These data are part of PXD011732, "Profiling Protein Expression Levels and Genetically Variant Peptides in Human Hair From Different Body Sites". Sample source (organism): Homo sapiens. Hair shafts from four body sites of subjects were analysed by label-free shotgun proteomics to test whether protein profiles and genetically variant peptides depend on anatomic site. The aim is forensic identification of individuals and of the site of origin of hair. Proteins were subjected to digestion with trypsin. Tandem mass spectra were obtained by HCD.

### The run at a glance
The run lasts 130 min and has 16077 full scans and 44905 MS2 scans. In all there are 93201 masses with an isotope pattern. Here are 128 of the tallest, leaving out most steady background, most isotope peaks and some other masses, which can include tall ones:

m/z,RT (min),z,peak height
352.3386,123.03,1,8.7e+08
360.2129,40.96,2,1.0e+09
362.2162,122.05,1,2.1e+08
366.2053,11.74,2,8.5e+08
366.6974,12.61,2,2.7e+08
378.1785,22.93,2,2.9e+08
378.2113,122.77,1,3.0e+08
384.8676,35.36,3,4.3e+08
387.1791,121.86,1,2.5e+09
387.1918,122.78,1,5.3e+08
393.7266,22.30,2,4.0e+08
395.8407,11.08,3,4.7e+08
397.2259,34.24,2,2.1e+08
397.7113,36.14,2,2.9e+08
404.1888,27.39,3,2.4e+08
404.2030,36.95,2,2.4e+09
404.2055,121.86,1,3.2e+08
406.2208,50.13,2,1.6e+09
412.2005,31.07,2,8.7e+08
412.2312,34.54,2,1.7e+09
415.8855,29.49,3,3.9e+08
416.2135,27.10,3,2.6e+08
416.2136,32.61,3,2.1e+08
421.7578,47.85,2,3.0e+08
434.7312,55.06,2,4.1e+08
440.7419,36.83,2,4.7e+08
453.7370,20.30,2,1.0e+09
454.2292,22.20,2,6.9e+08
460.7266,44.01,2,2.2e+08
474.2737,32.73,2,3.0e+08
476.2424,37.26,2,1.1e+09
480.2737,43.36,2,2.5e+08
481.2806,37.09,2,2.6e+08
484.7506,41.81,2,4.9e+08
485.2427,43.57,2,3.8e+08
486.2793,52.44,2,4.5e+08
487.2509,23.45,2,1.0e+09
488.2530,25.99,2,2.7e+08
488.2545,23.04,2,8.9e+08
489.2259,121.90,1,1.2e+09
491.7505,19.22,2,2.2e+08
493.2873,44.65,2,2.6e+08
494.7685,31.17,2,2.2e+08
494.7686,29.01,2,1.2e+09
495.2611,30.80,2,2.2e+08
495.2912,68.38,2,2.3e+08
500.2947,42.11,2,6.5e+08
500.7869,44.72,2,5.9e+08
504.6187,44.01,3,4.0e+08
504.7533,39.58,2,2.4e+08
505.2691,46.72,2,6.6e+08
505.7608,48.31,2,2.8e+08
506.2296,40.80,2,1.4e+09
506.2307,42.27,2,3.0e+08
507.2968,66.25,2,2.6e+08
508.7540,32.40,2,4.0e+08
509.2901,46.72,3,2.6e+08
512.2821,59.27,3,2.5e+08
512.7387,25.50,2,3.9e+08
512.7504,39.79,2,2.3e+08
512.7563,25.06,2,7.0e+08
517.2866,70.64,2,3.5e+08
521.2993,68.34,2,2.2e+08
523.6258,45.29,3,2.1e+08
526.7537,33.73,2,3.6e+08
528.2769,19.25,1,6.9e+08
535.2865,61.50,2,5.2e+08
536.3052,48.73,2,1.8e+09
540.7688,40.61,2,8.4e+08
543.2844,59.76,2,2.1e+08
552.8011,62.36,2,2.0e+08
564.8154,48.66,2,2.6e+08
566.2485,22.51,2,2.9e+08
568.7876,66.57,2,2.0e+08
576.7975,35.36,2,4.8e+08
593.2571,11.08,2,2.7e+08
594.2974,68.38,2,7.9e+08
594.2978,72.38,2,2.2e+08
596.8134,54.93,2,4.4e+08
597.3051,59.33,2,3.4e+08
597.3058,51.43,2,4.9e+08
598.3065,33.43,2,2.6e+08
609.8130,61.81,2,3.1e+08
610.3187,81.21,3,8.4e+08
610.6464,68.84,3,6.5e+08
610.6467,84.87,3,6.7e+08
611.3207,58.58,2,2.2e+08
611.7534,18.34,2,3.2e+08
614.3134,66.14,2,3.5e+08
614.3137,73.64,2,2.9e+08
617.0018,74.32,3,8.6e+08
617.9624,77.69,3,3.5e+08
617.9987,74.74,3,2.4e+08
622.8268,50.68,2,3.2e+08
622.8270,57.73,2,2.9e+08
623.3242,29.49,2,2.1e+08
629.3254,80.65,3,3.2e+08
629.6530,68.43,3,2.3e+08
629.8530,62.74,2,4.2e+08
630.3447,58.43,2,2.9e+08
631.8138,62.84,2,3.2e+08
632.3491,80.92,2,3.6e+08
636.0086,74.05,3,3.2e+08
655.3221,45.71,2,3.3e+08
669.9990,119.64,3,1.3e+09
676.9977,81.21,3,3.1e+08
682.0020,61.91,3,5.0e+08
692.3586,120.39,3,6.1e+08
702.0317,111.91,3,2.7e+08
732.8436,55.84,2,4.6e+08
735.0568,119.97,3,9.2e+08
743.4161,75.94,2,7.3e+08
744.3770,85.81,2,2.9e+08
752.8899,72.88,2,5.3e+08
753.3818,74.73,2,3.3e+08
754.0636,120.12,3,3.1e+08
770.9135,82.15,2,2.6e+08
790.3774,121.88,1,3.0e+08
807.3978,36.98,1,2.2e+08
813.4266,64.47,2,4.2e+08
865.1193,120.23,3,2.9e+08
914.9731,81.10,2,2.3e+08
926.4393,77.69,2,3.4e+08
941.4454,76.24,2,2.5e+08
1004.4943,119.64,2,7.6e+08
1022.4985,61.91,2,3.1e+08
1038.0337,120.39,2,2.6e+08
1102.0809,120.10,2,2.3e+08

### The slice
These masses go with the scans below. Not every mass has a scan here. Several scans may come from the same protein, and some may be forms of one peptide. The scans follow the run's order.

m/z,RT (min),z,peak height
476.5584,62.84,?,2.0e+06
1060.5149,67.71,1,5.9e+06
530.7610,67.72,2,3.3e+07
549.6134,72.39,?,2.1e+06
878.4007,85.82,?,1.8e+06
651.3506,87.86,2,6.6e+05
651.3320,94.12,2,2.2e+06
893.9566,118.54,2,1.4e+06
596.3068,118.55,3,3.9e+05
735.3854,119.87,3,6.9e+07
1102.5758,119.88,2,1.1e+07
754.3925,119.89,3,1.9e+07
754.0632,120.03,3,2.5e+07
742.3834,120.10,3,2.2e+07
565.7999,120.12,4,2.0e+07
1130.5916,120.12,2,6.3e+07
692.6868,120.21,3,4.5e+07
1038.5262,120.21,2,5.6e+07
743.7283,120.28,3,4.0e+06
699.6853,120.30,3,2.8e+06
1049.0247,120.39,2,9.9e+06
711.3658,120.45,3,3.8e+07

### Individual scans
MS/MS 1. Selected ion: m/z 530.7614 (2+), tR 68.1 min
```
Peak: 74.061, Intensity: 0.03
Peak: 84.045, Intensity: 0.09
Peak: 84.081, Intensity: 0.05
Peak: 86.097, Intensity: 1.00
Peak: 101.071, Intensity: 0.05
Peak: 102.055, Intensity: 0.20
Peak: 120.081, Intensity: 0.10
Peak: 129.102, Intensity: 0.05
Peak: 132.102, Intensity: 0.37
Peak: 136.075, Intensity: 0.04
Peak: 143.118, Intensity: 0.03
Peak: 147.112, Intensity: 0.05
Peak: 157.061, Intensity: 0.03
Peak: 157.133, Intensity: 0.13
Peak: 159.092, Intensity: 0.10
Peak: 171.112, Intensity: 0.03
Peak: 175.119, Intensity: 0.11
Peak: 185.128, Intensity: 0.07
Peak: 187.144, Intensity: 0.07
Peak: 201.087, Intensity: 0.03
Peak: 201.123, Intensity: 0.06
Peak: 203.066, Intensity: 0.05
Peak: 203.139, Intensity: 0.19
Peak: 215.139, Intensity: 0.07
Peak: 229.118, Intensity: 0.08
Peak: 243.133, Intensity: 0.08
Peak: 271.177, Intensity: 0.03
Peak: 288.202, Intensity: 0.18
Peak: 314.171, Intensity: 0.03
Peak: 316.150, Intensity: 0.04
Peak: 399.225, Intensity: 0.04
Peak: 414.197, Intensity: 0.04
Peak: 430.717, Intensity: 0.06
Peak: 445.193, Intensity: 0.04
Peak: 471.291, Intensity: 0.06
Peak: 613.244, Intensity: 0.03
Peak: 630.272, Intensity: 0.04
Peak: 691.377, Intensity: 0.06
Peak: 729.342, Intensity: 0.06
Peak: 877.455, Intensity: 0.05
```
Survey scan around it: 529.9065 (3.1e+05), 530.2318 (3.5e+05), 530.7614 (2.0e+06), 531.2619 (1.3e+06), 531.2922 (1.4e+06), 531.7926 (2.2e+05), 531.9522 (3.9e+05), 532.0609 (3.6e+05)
Peak assignments: y1+ +L at 132.102, y2+ +A at 203.139, b2+ +SD at 203.066, b3+ +L at 316.150, b4+ +E at 445.193, b6+ +AN at 630.272, b7+ +V at 729.342, y2-H2O+ at 185.128, y3-H2O+ at 314.171, b6-NH3+ at 613.244, EA internal at 201.087, DL-CO internal at 201.123, LE-CO internal at 215.139, DL internal at 229.118, LE internal at 243.133, EANV internal at 414.197, E-H2O immonium at 84.045, L/I immonium at 86.097, E immonium at 102.055
Interpretation: SDLEANVEAL [very strong, 99%]

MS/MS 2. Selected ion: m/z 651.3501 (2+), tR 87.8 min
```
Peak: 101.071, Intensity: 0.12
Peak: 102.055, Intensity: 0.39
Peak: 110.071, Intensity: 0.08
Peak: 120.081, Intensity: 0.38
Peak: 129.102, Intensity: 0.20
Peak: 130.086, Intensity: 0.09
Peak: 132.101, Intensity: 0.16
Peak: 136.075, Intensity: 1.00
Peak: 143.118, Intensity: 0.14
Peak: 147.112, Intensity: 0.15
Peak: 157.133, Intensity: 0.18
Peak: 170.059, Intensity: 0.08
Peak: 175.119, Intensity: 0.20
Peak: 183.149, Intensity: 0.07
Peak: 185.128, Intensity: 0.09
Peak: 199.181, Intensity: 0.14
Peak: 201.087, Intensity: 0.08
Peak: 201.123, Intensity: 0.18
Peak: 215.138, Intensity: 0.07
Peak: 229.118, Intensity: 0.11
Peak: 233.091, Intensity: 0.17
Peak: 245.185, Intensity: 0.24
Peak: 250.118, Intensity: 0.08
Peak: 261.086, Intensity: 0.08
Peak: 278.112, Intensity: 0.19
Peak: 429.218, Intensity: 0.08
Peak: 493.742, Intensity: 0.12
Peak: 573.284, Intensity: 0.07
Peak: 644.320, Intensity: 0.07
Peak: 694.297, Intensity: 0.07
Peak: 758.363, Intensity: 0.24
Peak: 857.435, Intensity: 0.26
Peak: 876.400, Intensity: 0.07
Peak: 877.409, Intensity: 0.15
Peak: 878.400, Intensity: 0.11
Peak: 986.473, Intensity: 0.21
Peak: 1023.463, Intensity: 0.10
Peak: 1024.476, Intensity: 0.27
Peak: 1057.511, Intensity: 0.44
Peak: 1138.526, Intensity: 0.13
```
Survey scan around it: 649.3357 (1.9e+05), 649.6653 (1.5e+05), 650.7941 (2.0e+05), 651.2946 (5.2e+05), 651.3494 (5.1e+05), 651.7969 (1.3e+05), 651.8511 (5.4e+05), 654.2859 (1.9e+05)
Peak assignments: y1+ +I at 132.101, y2+ +L at 245.185, b5+ at 573.284, b6+ +A at 644.320, b7+ +N at 758.363, b8+ +V at 857.435, b8++ at 429.218, b9+ +E at 986.473, b9++ at 493.742, b10+ +A at 1057.511, E immonium at 102.055
Interpretation: KSDLEANVEALI [very strong, 99%]

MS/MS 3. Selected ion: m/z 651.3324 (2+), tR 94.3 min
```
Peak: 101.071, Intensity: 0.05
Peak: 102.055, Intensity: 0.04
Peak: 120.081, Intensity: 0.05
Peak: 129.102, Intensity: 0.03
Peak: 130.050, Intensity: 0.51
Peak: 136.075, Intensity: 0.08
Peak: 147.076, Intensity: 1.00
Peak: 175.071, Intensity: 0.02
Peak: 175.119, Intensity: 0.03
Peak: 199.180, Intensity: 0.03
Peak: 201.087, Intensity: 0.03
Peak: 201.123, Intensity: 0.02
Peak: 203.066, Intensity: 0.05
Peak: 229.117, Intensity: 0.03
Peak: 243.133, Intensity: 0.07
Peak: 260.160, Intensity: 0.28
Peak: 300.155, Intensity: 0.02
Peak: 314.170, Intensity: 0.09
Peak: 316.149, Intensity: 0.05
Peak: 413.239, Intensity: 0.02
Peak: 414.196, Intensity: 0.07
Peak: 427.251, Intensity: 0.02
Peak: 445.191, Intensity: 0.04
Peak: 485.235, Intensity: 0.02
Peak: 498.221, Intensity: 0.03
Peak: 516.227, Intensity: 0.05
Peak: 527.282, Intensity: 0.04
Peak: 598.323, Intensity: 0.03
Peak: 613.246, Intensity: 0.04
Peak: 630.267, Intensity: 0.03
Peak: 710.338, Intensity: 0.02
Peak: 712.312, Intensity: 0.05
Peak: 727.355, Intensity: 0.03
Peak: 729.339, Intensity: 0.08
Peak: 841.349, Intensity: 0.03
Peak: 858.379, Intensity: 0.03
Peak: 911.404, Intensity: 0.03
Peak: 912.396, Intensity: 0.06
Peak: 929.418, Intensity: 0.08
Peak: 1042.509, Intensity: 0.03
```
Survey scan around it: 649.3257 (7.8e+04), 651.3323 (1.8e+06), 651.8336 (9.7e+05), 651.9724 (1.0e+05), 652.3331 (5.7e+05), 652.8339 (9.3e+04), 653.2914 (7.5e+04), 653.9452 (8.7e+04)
Relative to scan 1, this peptide measures about 241.14 Da heavier. Recurring here: scan 1's b2+, b3+, b4+, b6+ and b7+.
Peak assignments: y1+ +Q at 147.076, y2+ +I at 260.160, b2+ +SD at 203.066, b3+ +L at 316.149, b4+ +E at 445.191, b5+ +A at 516.227, b6+ +N at 630.267, b7+ +V at 729.339, b8+ +E at 858.379, b9+ +A at 929.418, b10+ +L at 1042.509, y1-NH3+ at 130.050, y2-NH3+ at 243.133, y4-NH3+ at 427.251, b5-H2O+ at 498.221, b6-NH3+ at 613.246, b7-NH3+ at 712.312, b8-NH3+ at 841.349, b9-H2O+ at 911.404, b9-NH3+ at 912.396, a2+ at 175.071, EA internal at 201.087, DL-CO internal at 201.123, DL internal at 229.117, VEA internal at 300.155, LEA internal at 314.170, VEAL internal at 413.239, EANV internal at 414.196, Q immonium at 101.071, E immonium at 102.055
Interpretation: SDLEANVEALIQ [very strong, 99%]

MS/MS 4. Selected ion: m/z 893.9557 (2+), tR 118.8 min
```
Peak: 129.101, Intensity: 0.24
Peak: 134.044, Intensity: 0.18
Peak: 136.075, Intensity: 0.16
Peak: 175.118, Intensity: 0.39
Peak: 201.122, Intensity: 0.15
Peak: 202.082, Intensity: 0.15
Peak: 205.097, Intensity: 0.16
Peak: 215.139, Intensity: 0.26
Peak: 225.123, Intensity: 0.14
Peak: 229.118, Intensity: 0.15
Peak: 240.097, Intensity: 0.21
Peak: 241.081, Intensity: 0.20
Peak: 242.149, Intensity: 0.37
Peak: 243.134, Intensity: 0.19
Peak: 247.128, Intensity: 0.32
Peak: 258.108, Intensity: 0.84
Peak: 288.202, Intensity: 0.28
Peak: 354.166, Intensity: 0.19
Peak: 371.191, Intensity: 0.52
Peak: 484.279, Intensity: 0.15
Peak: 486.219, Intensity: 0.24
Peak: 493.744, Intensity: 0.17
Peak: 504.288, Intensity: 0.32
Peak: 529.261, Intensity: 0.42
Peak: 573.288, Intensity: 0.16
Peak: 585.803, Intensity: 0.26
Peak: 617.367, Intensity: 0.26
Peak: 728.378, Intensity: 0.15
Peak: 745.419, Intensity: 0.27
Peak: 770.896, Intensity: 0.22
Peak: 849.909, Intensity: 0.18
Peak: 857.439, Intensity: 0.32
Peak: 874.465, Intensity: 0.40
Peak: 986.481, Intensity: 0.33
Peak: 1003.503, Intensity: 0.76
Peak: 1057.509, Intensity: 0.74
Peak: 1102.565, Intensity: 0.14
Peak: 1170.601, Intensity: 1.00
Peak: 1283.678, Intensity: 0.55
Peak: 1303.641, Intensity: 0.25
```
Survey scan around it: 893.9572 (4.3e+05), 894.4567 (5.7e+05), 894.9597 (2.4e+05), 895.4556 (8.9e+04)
Against scan 2, the neutral mass is about 485.21 Da heavier. Shared peaks include that scan's b5+, b8+, b9+, b9++ and b10+.
Peak assignments: y1+ +D at 134.044, y2+ +I at 247.128, b5+ at 573.288, b8+ +ANV at 857.439, b9+ +E at 986.481, b9++ at 493.744, b10+ +A at 1057.509, b10++ at 529.261, b11+ +L at 1170.601, b11++ at 585.803, b12+ +I at 1283.678, b14++ +QE at 770.896, y2-H2O+ at 229.118, y4-H2O+ at 486.219, LE-CO internal at 215.139, LE-H2O internal at 225.123, QE-H2O internal at 240.097, IQ internal at 242.149, LE internal at 243.134, QE internal at 258.108, IQE internal at 371.191, LIQE internal at 484.279
Interpretation: KSDLEANVEALIQEID [very strong, 99%]

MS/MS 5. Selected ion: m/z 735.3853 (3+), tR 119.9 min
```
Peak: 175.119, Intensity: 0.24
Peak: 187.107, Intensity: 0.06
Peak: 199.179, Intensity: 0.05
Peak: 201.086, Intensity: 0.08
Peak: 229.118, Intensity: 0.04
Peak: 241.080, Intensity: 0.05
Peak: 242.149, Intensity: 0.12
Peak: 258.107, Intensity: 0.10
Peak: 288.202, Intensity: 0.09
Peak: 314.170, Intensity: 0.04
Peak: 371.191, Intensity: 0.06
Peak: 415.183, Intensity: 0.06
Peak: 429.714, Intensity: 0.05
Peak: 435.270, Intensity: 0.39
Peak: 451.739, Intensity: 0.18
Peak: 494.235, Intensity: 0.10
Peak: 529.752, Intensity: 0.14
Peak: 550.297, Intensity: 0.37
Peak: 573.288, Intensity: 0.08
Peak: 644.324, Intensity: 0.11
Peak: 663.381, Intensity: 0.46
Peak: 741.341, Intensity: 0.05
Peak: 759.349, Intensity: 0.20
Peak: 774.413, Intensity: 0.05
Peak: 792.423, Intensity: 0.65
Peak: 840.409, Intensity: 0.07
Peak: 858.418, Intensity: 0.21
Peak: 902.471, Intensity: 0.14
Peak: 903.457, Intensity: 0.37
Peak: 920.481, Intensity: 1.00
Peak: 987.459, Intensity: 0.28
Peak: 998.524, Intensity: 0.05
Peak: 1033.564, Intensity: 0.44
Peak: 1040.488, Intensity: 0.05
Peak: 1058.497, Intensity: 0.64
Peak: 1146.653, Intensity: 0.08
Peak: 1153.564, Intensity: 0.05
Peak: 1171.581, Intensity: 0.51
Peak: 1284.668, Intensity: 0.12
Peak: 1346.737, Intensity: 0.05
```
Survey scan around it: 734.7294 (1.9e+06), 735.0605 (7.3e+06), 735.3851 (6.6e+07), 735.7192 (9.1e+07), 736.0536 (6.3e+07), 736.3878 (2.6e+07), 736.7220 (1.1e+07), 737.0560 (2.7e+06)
Peak assignments: y1+ +R at 175.119, y2+ +L at 288.202, y3+ +F at 435.270, y4+ +D at 550.297, y5+ +I at 663.381, y6+ +E at 792.423, y7+ +Q at 920.481, y8+ +I at 1033.564, y9+ +L at 1146.653, y11+ +EA at 1346.737, b5+ at 573.288, b6+ +A at 644.324, b7+ +N[Deamidated] at 759.349, b8+ +V at 858.418, b8++ at 429.714, b9+ +E at 987.459, b9++ at 494.235, b10+ +A at 1058.497, b10++ at 529.752, b11+ +L at 1171.581, b12+ +I at 1284.668, y6-H2O+ at 774.413, y7-H2O+ at 902.471, y7-NH3+ at 903.457, y7-H2O++ at 451.739, b7-H2O+ at 741.341, b8-H2O+ at 840.409, b10-H2O+ at 1040.488, b11-H2O+ at 1153.564, EA internal at 201.086, DL internal at 229.118, IQ internal at 242.149, QE internal at 258.107, LEA internal at 314.170, IQE internal at 371.191, EAN[Deamidated]V internal at 415.183
Interpretation: KSDLEAN[Deamidated]VEALIQEIDFLR [very strong, 99%]

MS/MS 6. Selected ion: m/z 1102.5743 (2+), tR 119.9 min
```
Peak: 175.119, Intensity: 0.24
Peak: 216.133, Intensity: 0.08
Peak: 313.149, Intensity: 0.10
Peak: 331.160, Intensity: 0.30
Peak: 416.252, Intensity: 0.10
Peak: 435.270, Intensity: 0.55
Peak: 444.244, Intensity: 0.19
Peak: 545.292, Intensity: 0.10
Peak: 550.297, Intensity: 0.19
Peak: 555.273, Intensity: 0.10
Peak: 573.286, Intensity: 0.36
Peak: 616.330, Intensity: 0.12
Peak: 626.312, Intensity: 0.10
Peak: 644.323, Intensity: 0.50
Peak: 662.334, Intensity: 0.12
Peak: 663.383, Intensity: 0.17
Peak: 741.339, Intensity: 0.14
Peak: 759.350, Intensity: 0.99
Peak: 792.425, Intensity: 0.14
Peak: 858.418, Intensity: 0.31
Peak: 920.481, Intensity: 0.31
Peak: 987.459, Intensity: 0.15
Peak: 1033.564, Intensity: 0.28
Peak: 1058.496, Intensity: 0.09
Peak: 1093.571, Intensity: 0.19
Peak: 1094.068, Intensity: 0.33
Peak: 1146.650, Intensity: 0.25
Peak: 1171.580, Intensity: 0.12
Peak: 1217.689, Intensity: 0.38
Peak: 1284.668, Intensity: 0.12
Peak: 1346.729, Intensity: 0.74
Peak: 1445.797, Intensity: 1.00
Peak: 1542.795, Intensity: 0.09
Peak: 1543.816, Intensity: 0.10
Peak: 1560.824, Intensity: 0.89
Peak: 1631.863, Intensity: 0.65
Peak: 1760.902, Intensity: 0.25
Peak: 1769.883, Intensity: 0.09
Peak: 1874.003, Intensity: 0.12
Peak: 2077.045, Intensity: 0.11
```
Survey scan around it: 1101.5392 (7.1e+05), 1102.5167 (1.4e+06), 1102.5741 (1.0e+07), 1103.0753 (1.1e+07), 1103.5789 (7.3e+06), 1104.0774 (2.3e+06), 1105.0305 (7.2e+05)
The same neutral mass as scan 5, in a different charge state and at about the same time. Recurring here: scan 5's y3+, y4+, y5+, y6+, y7+, y8+, y9+ and y11+.
Peak assignments: y1+ +R at 175.119, y3+ +FL at 435.270, y4+ +D at 550.297, y5+ +I at 663.383, y6+ +E at 792.425, y7+ +Q at 920.481, y8+ +I at 1033.564, y9+ +L at 1146.650, y10+ +A at 1217.689, y11+ +E at 1346.729, y12+ +V at 1445.797, y13+ +N[Deamidated] at 1560.824, y14+ +A at 1631.863, y15+ +E at 1760.902, b2+ +KS at 216.133, b3+ +D at 331.160, b4+ +L at 444.244, b5+ +E at 573.286, b6+ +A at 644.323, b7+ +N[Deamidated] at 759.350, b8+ +V at 858.418, b9+ +E at 987.459, b10+ +A at 1058.496, b11+ +L at 1171.580, b12+ +I at 1284.668, b16+ at 1769.883, b3-H2O+ at 313.149, b5-H2O+ at 555.273, b6-H2O+ at 626.312, b7-H2O+ at 741.339, a4+ at 416.252, a5+ at 545.292, a6+ at 616.330, p-H2O++ at 1093.571, p-NH3++ at 1094.068
Interpretation: KSDLEAN[Deamidated]VEALIQEIDFLR [very strong, 98%]

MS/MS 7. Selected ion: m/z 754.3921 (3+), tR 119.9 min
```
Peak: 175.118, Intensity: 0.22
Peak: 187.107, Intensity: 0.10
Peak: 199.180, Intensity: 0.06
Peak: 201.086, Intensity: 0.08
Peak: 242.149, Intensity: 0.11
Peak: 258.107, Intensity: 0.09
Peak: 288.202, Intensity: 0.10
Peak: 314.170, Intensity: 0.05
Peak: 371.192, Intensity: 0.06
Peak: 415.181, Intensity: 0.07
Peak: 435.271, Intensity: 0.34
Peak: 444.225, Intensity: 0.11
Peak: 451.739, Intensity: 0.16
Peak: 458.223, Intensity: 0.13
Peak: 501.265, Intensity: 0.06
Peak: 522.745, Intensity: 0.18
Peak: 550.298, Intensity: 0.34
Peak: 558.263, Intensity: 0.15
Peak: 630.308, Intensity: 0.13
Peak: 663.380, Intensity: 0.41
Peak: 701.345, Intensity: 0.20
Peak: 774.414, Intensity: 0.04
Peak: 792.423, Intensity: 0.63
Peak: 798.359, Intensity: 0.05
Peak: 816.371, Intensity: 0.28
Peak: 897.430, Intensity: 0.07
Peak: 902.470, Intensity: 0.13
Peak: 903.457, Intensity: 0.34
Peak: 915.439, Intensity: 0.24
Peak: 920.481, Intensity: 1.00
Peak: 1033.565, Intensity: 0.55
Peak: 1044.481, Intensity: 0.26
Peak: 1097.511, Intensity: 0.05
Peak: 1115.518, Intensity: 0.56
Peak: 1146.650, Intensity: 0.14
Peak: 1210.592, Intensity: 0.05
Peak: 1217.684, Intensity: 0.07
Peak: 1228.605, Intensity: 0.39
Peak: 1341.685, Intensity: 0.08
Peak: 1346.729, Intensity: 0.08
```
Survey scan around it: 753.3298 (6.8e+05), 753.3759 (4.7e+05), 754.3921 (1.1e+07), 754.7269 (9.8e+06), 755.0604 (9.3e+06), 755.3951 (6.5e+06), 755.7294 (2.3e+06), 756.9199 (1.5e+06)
Against scan 5, the neutral mass is about 57.02 Da heavier. Recurring here: scan 5's y3+, y4+, y5+, y6+, y7+, y8+, y9+ and y11+. Shifted by that mass, divided by the ion's charge: scan 5's b7+ to 816.371, b8+ to 915.439, b8++ to 458.223, b9+ to 1044.481, b9++ to 522.745.
Peak assignments: y1+ +R at 175.118, y2+ +L at 288.202, y3+ +F at 435.271, y4+ +D at 550.298, y5+ +I at 663.380, y6+ +E at 792.423, y7+ +Q at 920.481, y8+ +I at 1033.565, y9+ +L at 1146.650, y10+ +A at 1217.684, y11+ +E at 1346.729, b7+ at 816.371, b8+ +V at 915.439, b8++ at 458.223, b9+ +E at 1044.481, b9++ at 522.745, b10+ +A at 1115.518, b10++ at 558.263, b11+ +L at 1228.605, b12+ +I at 1341.685, y6-H2O+ at 774.414, y7-H2O+ at 902.470, y7-NH3+ at 903.457, y7-H2O++ at 451.739, b7-H2O+ at 798.359, b8-H2O+ at 897.430, b10-H2O+ at 1097.511, b11-H2O+ at 1210.592, EA internal at 201.086, IQ internal at 242.149, QE internal at 258.107, LEA internal at 314.170, IQE internal at 371.192
Interpretation: K[Carboxymethyl]SDLEANVEALIQEIDFLR [moderate, 75%]

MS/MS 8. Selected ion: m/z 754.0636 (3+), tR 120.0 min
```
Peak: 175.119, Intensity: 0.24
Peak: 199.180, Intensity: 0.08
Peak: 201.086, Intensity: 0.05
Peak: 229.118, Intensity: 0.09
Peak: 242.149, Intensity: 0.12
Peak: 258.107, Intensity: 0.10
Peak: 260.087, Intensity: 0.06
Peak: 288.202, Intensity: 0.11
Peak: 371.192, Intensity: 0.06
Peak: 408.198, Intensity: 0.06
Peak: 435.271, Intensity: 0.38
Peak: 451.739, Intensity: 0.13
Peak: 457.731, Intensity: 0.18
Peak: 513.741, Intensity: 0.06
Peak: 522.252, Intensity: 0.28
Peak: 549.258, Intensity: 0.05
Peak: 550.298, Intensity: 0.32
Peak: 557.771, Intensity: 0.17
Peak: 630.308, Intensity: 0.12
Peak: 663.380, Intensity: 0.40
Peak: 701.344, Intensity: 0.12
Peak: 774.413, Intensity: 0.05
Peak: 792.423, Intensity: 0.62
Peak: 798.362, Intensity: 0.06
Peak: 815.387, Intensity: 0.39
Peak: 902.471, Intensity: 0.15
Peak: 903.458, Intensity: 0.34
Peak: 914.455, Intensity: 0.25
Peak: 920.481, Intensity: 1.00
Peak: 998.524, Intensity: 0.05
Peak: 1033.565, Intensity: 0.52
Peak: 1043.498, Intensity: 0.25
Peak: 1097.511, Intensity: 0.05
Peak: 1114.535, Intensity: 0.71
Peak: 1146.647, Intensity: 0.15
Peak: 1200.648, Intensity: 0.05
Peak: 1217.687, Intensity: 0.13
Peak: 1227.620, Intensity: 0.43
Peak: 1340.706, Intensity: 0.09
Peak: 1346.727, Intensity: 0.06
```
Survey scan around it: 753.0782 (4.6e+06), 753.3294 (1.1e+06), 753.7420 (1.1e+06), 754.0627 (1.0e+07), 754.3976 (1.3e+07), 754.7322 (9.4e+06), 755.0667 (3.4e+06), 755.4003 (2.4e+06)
Peak assignments: y1+ +R at 175.119, y2+ +L at 288.202, y3+ +F at 435.271, y4+ +D at 550.298, y5+ +I at 663.380, y6+ +E at 792.423, y7+ +Q at 920.481, y8+ +I at 1033.565, y9+ +L at 1146.647, y10+ +A at 1217.687, y11+ +E at 1346.727, b5+ at 630.308, b6+ +A at 701.344, b7+ +N at 815.387, b7++ at 408.198, b8+ +V at 914.455, b8++ at 457.731, b9+ +E at 1043.498, b9++ at 522.252, b10+ +A at 1114.535, b10++ at 557.771, b11+ +L at 1227.620, b12+ +I at 1340.706, y6-H2O+ at 774.413, y7-H2O+ at 902.471, y7-NH3+ at 903.458, y7-H2O++ at 451.739, b7-NH3+ at 798.362, b9-NH3++ at 513.741, b10-NH3+ at 1097.511, b10-NH3++ at 549.258, EA internal at 201.086, DL internal at 229.118, IQ internal at 242.149, QE internal at 258.107, IQE internal at 371.192
Interpretation: [Carbamidomethyl]-KSDLEANVEALIQEIDFLR [very weak, 35%]; or K[Carbamidomethyl]SDLEANVEALIQEIDFLR [very weak, 15%]; or KSD[Carbamidomethyl]LEANVEALIQEIDFLR [very weak, 10%]; or KSDLE[Carbamidomethyl]ANVEALIQEIDFLR [very weak, 10%]

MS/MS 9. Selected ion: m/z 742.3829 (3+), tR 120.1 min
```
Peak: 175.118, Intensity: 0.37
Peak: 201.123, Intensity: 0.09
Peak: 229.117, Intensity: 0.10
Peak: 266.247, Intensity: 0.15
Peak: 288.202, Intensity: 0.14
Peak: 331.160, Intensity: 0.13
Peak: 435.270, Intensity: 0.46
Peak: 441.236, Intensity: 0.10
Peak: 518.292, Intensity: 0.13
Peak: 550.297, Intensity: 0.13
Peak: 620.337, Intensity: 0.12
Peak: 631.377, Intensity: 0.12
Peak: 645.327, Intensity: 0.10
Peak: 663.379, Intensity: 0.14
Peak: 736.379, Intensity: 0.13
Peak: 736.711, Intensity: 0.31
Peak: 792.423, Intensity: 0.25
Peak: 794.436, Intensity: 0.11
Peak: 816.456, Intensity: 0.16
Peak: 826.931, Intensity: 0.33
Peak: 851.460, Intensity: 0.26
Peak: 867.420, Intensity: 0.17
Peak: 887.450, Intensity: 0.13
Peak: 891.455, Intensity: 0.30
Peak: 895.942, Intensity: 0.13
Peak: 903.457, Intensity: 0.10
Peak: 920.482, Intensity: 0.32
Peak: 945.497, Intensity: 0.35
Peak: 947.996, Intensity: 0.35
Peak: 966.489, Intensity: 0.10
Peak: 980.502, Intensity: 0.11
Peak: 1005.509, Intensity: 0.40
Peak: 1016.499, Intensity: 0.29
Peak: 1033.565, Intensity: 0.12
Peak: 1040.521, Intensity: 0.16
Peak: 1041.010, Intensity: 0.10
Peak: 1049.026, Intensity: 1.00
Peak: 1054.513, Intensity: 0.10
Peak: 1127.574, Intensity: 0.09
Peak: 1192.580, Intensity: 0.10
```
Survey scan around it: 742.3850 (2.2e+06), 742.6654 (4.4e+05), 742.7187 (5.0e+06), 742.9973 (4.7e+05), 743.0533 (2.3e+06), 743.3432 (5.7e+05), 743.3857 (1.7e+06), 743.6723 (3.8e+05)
Compared with scan 5, the neutral mass is about 20.99 Da heavier. Recurring here: that scan's y1+, y2+, y3+, y4+, y5+, y6+, y7+ and y8+. Shifted by that mass: that scan's b11+ to 1192.580.
Peak assignments: y1+ +R at 175.118, y2+ +L at 288.202, y3+ +F at 435.270, y4+ +D at 550.297, y5+ +I at 663.379, y6+ +E at 792.423, y7+ +Q at 920.482, y8+ +I at 1033.565, y14++ at 826.931, y15++ +E at 891.455, y16++ +L at 947.996, y17++ +D at 1005.509, y18++ +S at 1049.026, b3+ +KSD at 331.160, b11+ at 1192.580, b16++ at 895.942, y7-NH3+ at 903.457, y18-NH3++ at 1040.521, p-H2O+++ at 736.379, p-NH3+++ at 736.711, DL-CO internal at 201.123, DL internal at 229.117
Interpretation: KSDLEANVEALIQEIDFLR and a sodium ion in place of a proton (+21.982 Da), position not fixed by the fragments [strong, 90%]

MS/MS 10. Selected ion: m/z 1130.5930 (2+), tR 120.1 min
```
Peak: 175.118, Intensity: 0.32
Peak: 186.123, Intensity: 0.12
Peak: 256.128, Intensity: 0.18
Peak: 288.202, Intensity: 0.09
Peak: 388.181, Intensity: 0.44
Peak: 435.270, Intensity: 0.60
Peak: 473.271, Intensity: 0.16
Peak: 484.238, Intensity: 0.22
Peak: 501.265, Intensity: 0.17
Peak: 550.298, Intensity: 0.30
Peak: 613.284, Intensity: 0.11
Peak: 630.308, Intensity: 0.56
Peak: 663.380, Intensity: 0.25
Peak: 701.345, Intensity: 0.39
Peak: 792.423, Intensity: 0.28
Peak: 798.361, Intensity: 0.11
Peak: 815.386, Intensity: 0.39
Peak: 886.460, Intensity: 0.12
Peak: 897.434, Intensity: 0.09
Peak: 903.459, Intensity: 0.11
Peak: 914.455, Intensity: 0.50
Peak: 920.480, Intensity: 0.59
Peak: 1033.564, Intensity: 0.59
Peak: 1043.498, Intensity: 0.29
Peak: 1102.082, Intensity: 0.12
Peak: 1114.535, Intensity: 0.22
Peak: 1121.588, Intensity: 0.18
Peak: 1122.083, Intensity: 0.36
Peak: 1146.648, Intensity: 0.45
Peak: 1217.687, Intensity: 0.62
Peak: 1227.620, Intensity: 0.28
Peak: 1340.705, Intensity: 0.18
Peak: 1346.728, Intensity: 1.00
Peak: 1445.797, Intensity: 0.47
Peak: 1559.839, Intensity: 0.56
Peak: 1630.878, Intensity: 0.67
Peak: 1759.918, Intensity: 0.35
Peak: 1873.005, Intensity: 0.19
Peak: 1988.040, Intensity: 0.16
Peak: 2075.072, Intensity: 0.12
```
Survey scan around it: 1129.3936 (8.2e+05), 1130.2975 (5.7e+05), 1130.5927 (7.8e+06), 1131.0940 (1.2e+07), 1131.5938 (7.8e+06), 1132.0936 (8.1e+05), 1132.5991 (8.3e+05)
Against scan 9, the neutral mass is about 35.04 Da heavier. The peaks in common include scan 9's y1+, y2+, y3+, y4+, y5+, y6+, y7+ and y8+. Moved by the same mass: scan 9's b11+ to 1227.620.
Peak assignments: y1+ +R at 175.118, y2+ +L at 288.202, y3+ +F at 435.270, y4+ +D at 550.298, y5+ +I at 663.380, y6+ +E at 792.423, y7+ +Q at 920.480, y8+ +I at 1033.564, y9+ +L at 1146.648, y10+ +A at 1217.687, y11+ +E at 1346.728, y12+ +V at 1445.797, y13+ +N at 1559.839, y14+ +A at 1630.878, y15+ +E at 1759.918, y16+ +L at 1873.005, y17+ +D at 1988.040, y18+ +S at 2075.072, b1+ +[Carbamidomethyl]-K at 186.123, b3+ +SD at 388.181, b4+ +L at 501.265, b5+ +E at 630.308, b6+ +A at 701.345, b7+ +N at 815.386, b8+ +V at 914.455, b9+ +E at 1043.498, b10+ +A at 1114.535, b11+ +L at 1227.620, b12+ +I at 1340.705, y7-NH3+ at 903.459, b2-NH3+ at 256.128, b4-NH3+ at 484.238, b5-NH3+ at 613.284, b7-NH3+ at 798.361, b8-NH3+ at 897.434, a4+ at 473.271, a8+ at 886.460, p-H2O++ at 1121.588, p-NH3++ at 1122.083
Interpretation: [Carbamidomethyl]-KSDLEANVEALIQEIDFLR [strong, 90%]

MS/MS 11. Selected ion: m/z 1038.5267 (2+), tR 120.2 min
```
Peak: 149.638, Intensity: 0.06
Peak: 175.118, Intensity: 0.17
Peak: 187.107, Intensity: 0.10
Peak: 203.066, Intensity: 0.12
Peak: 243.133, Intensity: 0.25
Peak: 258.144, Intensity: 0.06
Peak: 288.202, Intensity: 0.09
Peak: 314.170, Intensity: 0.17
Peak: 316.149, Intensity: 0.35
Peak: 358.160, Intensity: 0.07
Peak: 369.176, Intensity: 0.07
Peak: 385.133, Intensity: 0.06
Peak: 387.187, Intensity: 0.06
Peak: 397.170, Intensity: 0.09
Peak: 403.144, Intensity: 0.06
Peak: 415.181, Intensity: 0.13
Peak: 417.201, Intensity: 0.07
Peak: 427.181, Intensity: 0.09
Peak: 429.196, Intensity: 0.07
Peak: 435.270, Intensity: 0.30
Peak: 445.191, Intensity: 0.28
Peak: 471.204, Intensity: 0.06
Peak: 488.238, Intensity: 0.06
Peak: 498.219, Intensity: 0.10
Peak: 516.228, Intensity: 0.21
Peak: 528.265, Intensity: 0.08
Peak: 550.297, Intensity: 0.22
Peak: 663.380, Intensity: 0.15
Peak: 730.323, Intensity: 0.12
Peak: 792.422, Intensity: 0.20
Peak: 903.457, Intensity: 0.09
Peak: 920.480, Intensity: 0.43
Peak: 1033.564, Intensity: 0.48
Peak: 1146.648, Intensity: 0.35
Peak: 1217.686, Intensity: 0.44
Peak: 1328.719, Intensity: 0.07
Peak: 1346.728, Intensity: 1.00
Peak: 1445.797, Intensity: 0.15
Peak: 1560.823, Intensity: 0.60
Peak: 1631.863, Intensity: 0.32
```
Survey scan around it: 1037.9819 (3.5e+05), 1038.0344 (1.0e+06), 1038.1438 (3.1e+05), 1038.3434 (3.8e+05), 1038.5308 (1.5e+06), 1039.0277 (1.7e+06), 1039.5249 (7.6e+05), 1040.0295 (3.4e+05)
Against scan 6, the neutral mass is about 128.10 Da lighter. Shared peaks include scan 6's y7+, y8+, y9+, y10+, y11+, y12+, y13+ and y14+. Moved by the same mass: scan 6's b3+ to 203.066 (b2+ here), b4+ to 316.149 (b3+ here), b5+ to 445.191 (b4+ here), b6+ to 516.228 (b5+ here), b8+ to 730.323 (b7+ here).
Peak assignments: y1+ +R at 175.118, y2+ +L at 288.202, y3+ +F at 435.270, y4+ +D at 550.297, y5+ +I at 663.380, y6+ +E at 792.422, y7+ +Q at 920.480, y8+ +I at 1033.564, y9+ +L at 1146.648, y10+ +A at 1217.686, y11+ +E at 1346.728, y12+ +V at 1445.797, y13+ +N[Deamidated] at 1560.823, y14+ +A at 1631.863, b2+ +SD at 203.066, b3+ +L at 316.149, b4+ +E at 445.191, b5+ +A at 516.228, b7+ +N[Deamidated]V at 730.323, y7-NH3+ at 903.457, y11-H2O+ at 1328.719, b4-H2O+ at 427.181, b5-H2O+ at 498.219, LE internal at 243.133, LEA internal at 314.170, DLE internal at 358.160, EAN[Deamidated]V internal at 415.181, DLEA internal at 429.196
Interpretation: SDLEAN[Deamidated]VEALIQEIDFLR [very strong, 99%]

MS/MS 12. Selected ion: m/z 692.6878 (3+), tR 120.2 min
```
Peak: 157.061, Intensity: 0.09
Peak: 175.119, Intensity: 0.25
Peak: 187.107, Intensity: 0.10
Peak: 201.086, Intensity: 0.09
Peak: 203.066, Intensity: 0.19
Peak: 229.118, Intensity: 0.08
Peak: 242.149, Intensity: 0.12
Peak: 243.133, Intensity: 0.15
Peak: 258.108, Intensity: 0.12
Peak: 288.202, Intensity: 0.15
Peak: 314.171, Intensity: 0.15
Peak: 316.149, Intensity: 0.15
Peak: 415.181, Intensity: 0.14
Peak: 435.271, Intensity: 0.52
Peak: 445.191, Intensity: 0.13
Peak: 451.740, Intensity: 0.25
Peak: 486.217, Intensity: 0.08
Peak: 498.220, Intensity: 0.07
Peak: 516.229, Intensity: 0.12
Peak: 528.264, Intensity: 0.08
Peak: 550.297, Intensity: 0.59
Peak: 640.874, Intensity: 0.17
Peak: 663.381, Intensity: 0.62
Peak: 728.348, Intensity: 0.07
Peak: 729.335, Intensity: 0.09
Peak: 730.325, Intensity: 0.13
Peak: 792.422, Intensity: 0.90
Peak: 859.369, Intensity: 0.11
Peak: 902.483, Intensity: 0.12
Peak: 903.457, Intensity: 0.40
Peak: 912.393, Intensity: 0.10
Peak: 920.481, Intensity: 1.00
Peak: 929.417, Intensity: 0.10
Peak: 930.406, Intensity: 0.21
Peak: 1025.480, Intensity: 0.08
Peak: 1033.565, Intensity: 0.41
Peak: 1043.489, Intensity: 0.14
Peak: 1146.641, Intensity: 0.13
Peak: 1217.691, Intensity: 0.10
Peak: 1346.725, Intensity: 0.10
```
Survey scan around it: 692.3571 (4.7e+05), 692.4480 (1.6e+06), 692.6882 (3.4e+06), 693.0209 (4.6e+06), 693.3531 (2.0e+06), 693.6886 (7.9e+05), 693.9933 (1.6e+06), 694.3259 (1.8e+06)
The same neutral mass as scan 11, in a different charge state and at about the same time. Recurring here: that scan's y4+, y5+, y6+, y7+, y8+, y9+, y10+ and y11+.
Peak assignments: y1+ +R at 175.119, y2+ +L at 288.202, y3+ +F at 435.271, y4+ +D at 550.297, y5+ +I at 663.381, y6+ +E at 792.422, y7+ +Q at 920.481, y8+ +I at 1033.565, y9+ +L at 1146.641, y10+ +A at 1217.691, y11+ +E at 1346.725, b2+ +SD at 203.066, b3+ +L at 316.149, b4+ +E at 445.191, b5+ +A at 516.229, b7+ +N[Deamidated]V at 730.325, b8+ +E at 859.369, b9+ +A at 930.406, b10+ +L at 1043.489, y7-NH3+ at 903.457, y7-H2O++ at 451.740, b5-H2O+ at 498.220, b9-H2O+ at 912.393, b10-H2O+ at 1025.480, EA internal at 201.086, DL internal at 229.118, IQ internal at 242.149, LE internal at 243.133, QE internal at 258.108, LEA internal at 314.171, EAN[Deamidated]V internal at 415.181, QEID internal at 486.217
Interpretation: SDLEAN[Deamidated]VEALIQEIDFLR [strong, 95%]

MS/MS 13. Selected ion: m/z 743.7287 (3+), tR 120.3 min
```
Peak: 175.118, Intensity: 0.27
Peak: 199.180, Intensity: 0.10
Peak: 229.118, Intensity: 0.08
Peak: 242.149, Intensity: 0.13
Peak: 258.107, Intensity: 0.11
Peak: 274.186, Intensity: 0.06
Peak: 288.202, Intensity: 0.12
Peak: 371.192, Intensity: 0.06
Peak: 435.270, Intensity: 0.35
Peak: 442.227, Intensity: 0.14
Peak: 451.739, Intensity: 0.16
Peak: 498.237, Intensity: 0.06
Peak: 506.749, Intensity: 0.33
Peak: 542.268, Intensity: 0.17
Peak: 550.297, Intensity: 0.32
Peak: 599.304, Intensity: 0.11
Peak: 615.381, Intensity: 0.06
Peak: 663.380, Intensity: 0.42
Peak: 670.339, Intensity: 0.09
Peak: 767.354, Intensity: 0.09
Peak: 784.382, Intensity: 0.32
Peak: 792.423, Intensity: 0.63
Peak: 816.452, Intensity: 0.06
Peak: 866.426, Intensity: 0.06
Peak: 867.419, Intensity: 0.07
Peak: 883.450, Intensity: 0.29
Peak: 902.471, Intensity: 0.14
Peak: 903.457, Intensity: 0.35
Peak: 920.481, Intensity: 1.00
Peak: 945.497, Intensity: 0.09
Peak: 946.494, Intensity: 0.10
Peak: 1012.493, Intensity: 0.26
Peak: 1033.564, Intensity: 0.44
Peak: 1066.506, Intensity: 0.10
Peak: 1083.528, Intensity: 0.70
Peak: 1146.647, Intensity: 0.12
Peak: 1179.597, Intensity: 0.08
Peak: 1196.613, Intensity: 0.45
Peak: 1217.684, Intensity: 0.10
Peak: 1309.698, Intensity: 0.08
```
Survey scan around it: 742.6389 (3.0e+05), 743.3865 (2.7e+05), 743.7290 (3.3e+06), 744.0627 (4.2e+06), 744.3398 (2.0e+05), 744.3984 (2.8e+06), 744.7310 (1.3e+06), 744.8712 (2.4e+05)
Compared with scan 10, the neutral mass is about 31.01 Da lighter. Recurring here: scan 10's y3+, y4+, y5+, y6+, y7+, y8+, y9+ and y10+. Shifted by that mass: scan 10's b5+ to 599.304, b6+ to 670.339, b7+ to 784.382, b8+ to 883.450, b9+ to 1012.493.
Peak assignments: y1+ +R at 175.118, y2+ +L at 288.202, y3+ +F at 435.270, y4+ +D at 550.297, y5+ +I at 663.380, y6+ +E at 792.423, y7+ +Q at 920.481, y8+ +I at 1033.564, y9+ +L at 1146.647, y10+ +A at 1217.684, b2+ +[Delta:H(2)C(2)]-KS at 242.149, b5+ +DLE at 599.304, b6+ +A at 670.339, b7+ +N at 784.382, b8+ +V at 883.450, b8++ at 442.227, b9+ +E at 1012.493, b9++ at 506.749, b10+ +A at 1083.528, b10++ at 542.268, b11+ +L at 1196.613, b12+ +I at 1309.698, y7-H2O+ at 902.471, y7-NH3+ at 903.457, y7-H2O++ at 451.739, b7-NH3+ at 767.354, b8-NH3+ at 866.426, b9-NH3++ at 498.237, b10-NH3+ at 1066.506, DL internal at 229.118, QE internal at 258.107, IQE internal at 371.192
Interpretation: [Delta:H(2)C(2)]-KSDLEANVEALIQEIDFLR [moderate, 80%]

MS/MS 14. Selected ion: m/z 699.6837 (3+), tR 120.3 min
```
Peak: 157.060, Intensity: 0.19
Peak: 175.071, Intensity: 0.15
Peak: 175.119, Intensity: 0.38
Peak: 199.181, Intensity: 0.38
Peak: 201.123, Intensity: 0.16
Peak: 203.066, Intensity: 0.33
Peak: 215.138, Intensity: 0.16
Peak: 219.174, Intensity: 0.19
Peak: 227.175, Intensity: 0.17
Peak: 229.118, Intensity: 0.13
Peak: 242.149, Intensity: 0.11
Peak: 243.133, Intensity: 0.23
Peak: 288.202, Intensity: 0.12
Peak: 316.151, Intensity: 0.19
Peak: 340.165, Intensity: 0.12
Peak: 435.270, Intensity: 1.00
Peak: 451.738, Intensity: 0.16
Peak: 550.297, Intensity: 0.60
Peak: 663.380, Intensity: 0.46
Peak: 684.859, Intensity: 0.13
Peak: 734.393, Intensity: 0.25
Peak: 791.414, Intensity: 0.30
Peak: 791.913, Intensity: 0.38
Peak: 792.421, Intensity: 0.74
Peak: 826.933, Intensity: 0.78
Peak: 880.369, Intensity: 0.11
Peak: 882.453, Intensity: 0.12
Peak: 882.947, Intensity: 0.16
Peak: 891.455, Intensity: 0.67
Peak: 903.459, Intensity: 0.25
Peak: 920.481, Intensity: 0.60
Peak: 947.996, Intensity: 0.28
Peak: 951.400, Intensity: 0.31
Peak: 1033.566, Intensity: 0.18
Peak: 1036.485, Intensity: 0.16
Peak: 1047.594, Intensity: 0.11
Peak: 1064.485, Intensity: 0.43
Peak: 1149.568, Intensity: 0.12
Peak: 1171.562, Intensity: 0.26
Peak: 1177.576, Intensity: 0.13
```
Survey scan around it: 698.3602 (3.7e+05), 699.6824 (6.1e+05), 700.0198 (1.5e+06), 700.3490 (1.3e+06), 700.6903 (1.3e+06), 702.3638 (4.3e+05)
Against scan 9, this peptide measures about 128.10 Da lighter. Recurring here: that scan's y4+, y5+, y6+, y7+, y8+, y14++, y15++ and y16++. Moved by the same mass: that scan's b3+ to 203.066 (b2+ here), b11+ to 1064.485 (b10+ here).
Peak assignments: y1+ +R at 175.119, y2+ +L at 288.202, y3+ +F at 435.270, y4+ +D at 550.297, y5+ +I at 663.380, y6+ +E at 792.421, y7+ +Q at 920.481, y8+ +I at 1033.566, y11++ +E[Cation:Na]AL at 684.859, y12++ +V at 734.393, y13++ +N at 791.414, y14++ +A at 826.933, y15++ +E at 891.455, y16++ +L at 947.996, b2+ +SD at 203.066, b3+ +L at 316.151, b8+ at 880.369, b9+ +A at 951.400, b10+ +L at 1064.485, b11+ +I at 1177.576, y7-NH3+ at 903.459, y7-H2O++ at 451.738, y15-H2O++ at 882.453, y15-NH3++ at 882.947, a2+ at 175.071, a10+ at 1036.485, a11+ at 1149.568, LI-CO internal at 199.181, DL-CO internal at 201.123, LE-CO internal at 215.138, LI internal at 227.175, DL internal at 229.118, IQ internal at 242.149, LE internal at 243.133, y13++ 13C at 791.913
Interpretation: SDLEANVEALIQEIDFLR plus a sodium ion in place of a proton (+21.982 Da), site not determined [strong, 90%]

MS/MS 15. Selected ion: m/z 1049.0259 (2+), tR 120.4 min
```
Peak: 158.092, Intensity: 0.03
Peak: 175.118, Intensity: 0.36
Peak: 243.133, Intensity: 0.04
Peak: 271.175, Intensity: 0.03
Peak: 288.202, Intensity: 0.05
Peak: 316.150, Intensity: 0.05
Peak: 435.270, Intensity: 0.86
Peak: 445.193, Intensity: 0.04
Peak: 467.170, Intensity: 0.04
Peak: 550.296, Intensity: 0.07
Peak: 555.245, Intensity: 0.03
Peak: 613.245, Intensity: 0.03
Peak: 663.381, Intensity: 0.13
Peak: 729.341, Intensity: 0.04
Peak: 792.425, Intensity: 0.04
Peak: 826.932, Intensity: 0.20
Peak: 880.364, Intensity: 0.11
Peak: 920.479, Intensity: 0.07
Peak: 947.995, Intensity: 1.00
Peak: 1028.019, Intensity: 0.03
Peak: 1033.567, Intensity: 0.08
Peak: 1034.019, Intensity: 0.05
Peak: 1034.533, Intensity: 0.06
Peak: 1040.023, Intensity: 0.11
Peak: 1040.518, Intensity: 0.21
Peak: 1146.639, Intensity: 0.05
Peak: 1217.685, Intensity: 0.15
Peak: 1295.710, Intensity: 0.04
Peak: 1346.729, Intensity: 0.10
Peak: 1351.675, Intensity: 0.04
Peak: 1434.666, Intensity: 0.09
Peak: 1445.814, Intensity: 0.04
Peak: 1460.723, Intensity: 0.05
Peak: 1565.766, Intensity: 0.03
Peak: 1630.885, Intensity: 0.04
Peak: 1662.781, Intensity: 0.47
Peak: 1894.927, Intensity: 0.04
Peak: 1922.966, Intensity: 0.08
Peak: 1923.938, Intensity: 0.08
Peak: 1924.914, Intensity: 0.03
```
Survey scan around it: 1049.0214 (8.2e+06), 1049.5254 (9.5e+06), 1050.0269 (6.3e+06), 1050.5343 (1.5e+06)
The same neutral mass as scan 14, in a different charge state and at about the same time. A modification may sit on another residue here, which would move the fragments between the two sites. Recurring here: scan 14's y2+, y3+, y4+, y5+, y6+, y7+, y8+ and y16++.
Peak assignments: y1+ +R at 175.118, y2+ +L at 288.202, y3+ +F at 435.270, y4+ +D at 550.296, y5+ +I at 663.381, y6+ +E at 792.425, y7+ +Q at 920.479, y8+ +I at 1033.567, y9+ +L at 1146.639, y10+ +A at 1217.685, y11+ +E at 1346.729, y14+ +ANV at 1630.885, y16++ +LE[Cation:Na] at 947.995, b3+ +SDL at 316.150, b4+ +E[Cation:Na] at 467.170, b8+ at 880.364, b13+ at 1434.666, b15+ +ID at 1662.781, y1-NH3+ at 158.092, y2-NH3+ at 271.175, p-H2O++ at 1040.023, p-NH3++ at 1040.518, EI internal at 243.133
Interpretation: SDLEANVEALIQEIDFLR with a sodium ion in place of a proton (+21.982 Da); the site is not settled [strong, 90%]

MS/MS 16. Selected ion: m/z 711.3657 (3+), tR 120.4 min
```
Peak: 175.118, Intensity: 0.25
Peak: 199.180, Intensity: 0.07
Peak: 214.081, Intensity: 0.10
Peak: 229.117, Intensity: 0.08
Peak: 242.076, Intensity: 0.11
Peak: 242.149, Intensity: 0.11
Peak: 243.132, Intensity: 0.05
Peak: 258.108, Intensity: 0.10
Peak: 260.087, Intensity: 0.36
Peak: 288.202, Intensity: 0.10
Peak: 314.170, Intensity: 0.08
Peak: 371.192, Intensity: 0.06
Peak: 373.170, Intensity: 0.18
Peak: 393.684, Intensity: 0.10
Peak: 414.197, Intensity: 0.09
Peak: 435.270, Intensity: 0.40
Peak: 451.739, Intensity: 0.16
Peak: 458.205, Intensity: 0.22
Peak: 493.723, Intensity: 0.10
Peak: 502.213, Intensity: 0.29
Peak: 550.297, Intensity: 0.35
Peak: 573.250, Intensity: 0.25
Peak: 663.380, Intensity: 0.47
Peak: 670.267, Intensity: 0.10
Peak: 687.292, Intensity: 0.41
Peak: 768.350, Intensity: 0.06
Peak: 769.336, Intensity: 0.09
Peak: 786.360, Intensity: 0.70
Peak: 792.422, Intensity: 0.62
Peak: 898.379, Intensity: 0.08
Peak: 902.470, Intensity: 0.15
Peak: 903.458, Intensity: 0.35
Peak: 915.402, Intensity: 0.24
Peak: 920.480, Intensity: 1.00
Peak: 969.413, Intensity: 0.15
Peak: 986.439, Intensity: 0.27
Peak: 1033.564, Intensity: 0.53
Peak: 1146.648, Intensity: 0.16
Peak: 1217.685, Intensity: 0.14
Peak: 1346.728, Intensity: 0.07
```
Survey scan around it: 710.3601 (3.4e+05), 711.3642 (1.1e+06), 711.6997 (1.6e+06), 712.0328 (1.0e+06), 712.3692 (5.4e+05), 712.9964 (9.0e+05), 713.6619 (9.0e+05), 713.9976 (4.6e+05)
Peak assignments: y1+ +R at 175.118, y2+ +L at 288.202, y3+ +F at 435.270, y4+ +D at 550.297, y5+ +I at 663.380, y6+ +E at 792.422, y7+ +Q at 920.480, y8+ +I at 1033.564, y9+ +L at 1146.648, y10+ +A at 1217.685, y11+ +E at 1346.728, b2+ +SD[Carbamidomethyl] at 260.087, b3+ +L at 373.170, b4+ +E at 502.213, b5+ +A at 573.250, b6+ +N at 687.292, b7+ +V at 786.360, b8+ +E at 915.402, b9+ +A at 986.439, y7-H2O+ at 902.470, y7-NH3+ at 903.458, y7-H2O++ at 451.739, b2-H2O+ at 242.076, b6-NH3+ at 670.267, b7-H2O+ at 768.350, b7-NH3+ at 769.336, b8-NH3+ at 898.379, b9-NH3+ at 969.413, VE internal at 229.117, IQ internal at 242.149, LE internal at 243.132, QE internal at 258.108, LEA internal at 314.170, IQE internal at 371.192, EANV internal at 414.197
Interpretation: SD[Carbamidomethyl]LEANVEALIQEIDFLR [weak, 50%]; or [Carbamidomethyl]-SDLEANVEALIQEIDFLR [very weak, 20%]

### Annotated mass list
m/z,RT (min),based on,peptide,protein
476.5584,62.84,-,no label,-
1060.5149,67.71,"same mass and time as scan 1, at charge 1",SDLEANVEAL,KRT86 (or a close relative)
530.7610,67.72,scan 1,SDLEANVEAL,KRT86 (or a close relative)
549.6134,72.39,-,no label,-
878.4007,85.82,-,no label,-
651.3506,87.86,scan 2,KSDLEANVEALI,KRT86 (or a close relative)
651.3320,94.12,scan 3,SDLEANVEALIQ,KRT86 (or a close relative)
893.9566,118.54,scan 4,KSDLEANVEALIQEID,KRT86 (or a close relative)
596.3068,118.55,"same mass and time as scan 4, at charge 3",KSDLEANVEALIQEID,KRT86 (or a close relative)
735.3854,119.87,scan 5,KSDLEAN[Deamidated]VEALIQEIDFLR,KRT86 (or a close relative)
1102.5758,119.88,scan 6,KSDLEAN[Deamidated]VEALIQEIDFLR,KRT86 (or a close relative)
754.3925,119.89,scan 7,K[Carboxymethyl]SDLEANVEALIQEIDFLR (uncertain),"KRT86 (or a close relative), if the peptide is right"
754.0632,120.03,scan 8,[Carbamidomethyl]-KSDLEANVEALIQEIDFLR (only a guess),"KRT86 (or a close relative), if the peptide is right"
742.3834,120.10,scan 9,"KSDLEANVEALIQEIDFLR, carrying a sodium ion in place of a proton (+21.982 Da) at an undetermined site",KRT86 (or a close relative)
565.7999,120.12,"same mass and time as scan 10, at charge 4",[Carbamidomethyl]-KSDLEANVEALIQEIDFLR,KRT86 (or a close relative)
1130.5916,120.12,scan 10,[Carbamidomethyl]-KSDLEANVEALIQEIDFLR,KRT86 (or a close relative)
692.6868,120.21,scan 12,SDLEAN[Deamidated]VEALIQEIDFLR,KRT86 (or a close relative)
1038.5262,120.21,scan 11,SDLEAN[Deamidated]VEALIQEIDFLR,KRT86 (or a close relative)
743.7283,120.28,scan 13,[Delta:H(2)C(2)]-KSDLEANVEALIQEIDFLR (uncertain),"KRT86 (or a close relative), if the peptide is right"
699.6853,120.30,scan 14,SDLEANVEALIQEIDFLR with a sodium ion in place of a proton (+21.982 Da); the site is not settled,KRT86 (or a close relative)
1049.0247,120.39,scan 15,SDLEANVEALIQEIDFLR with a sodium ion in place of a proton (+21.982 Da); the site is not settled,KRT86 (or a close relative)
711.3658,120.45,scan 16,SD[Carbamidomethyl]LEANVEALIQEIDFLR (only a guess),"KRT86 (or a close relative), if the peptide is right"

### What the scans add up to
- Scans 1, 2, 3, 4, 5, 6, 9, 10, 11, 12, 14 and 15: 6 peptides of Keratin, type II cuticular Hb6 (KRT86, O43790). These scans cover residues 222-240 of its 486 residues. Each could also come from a close relative. Scans 7, 8, 13 and 16 may belong here too.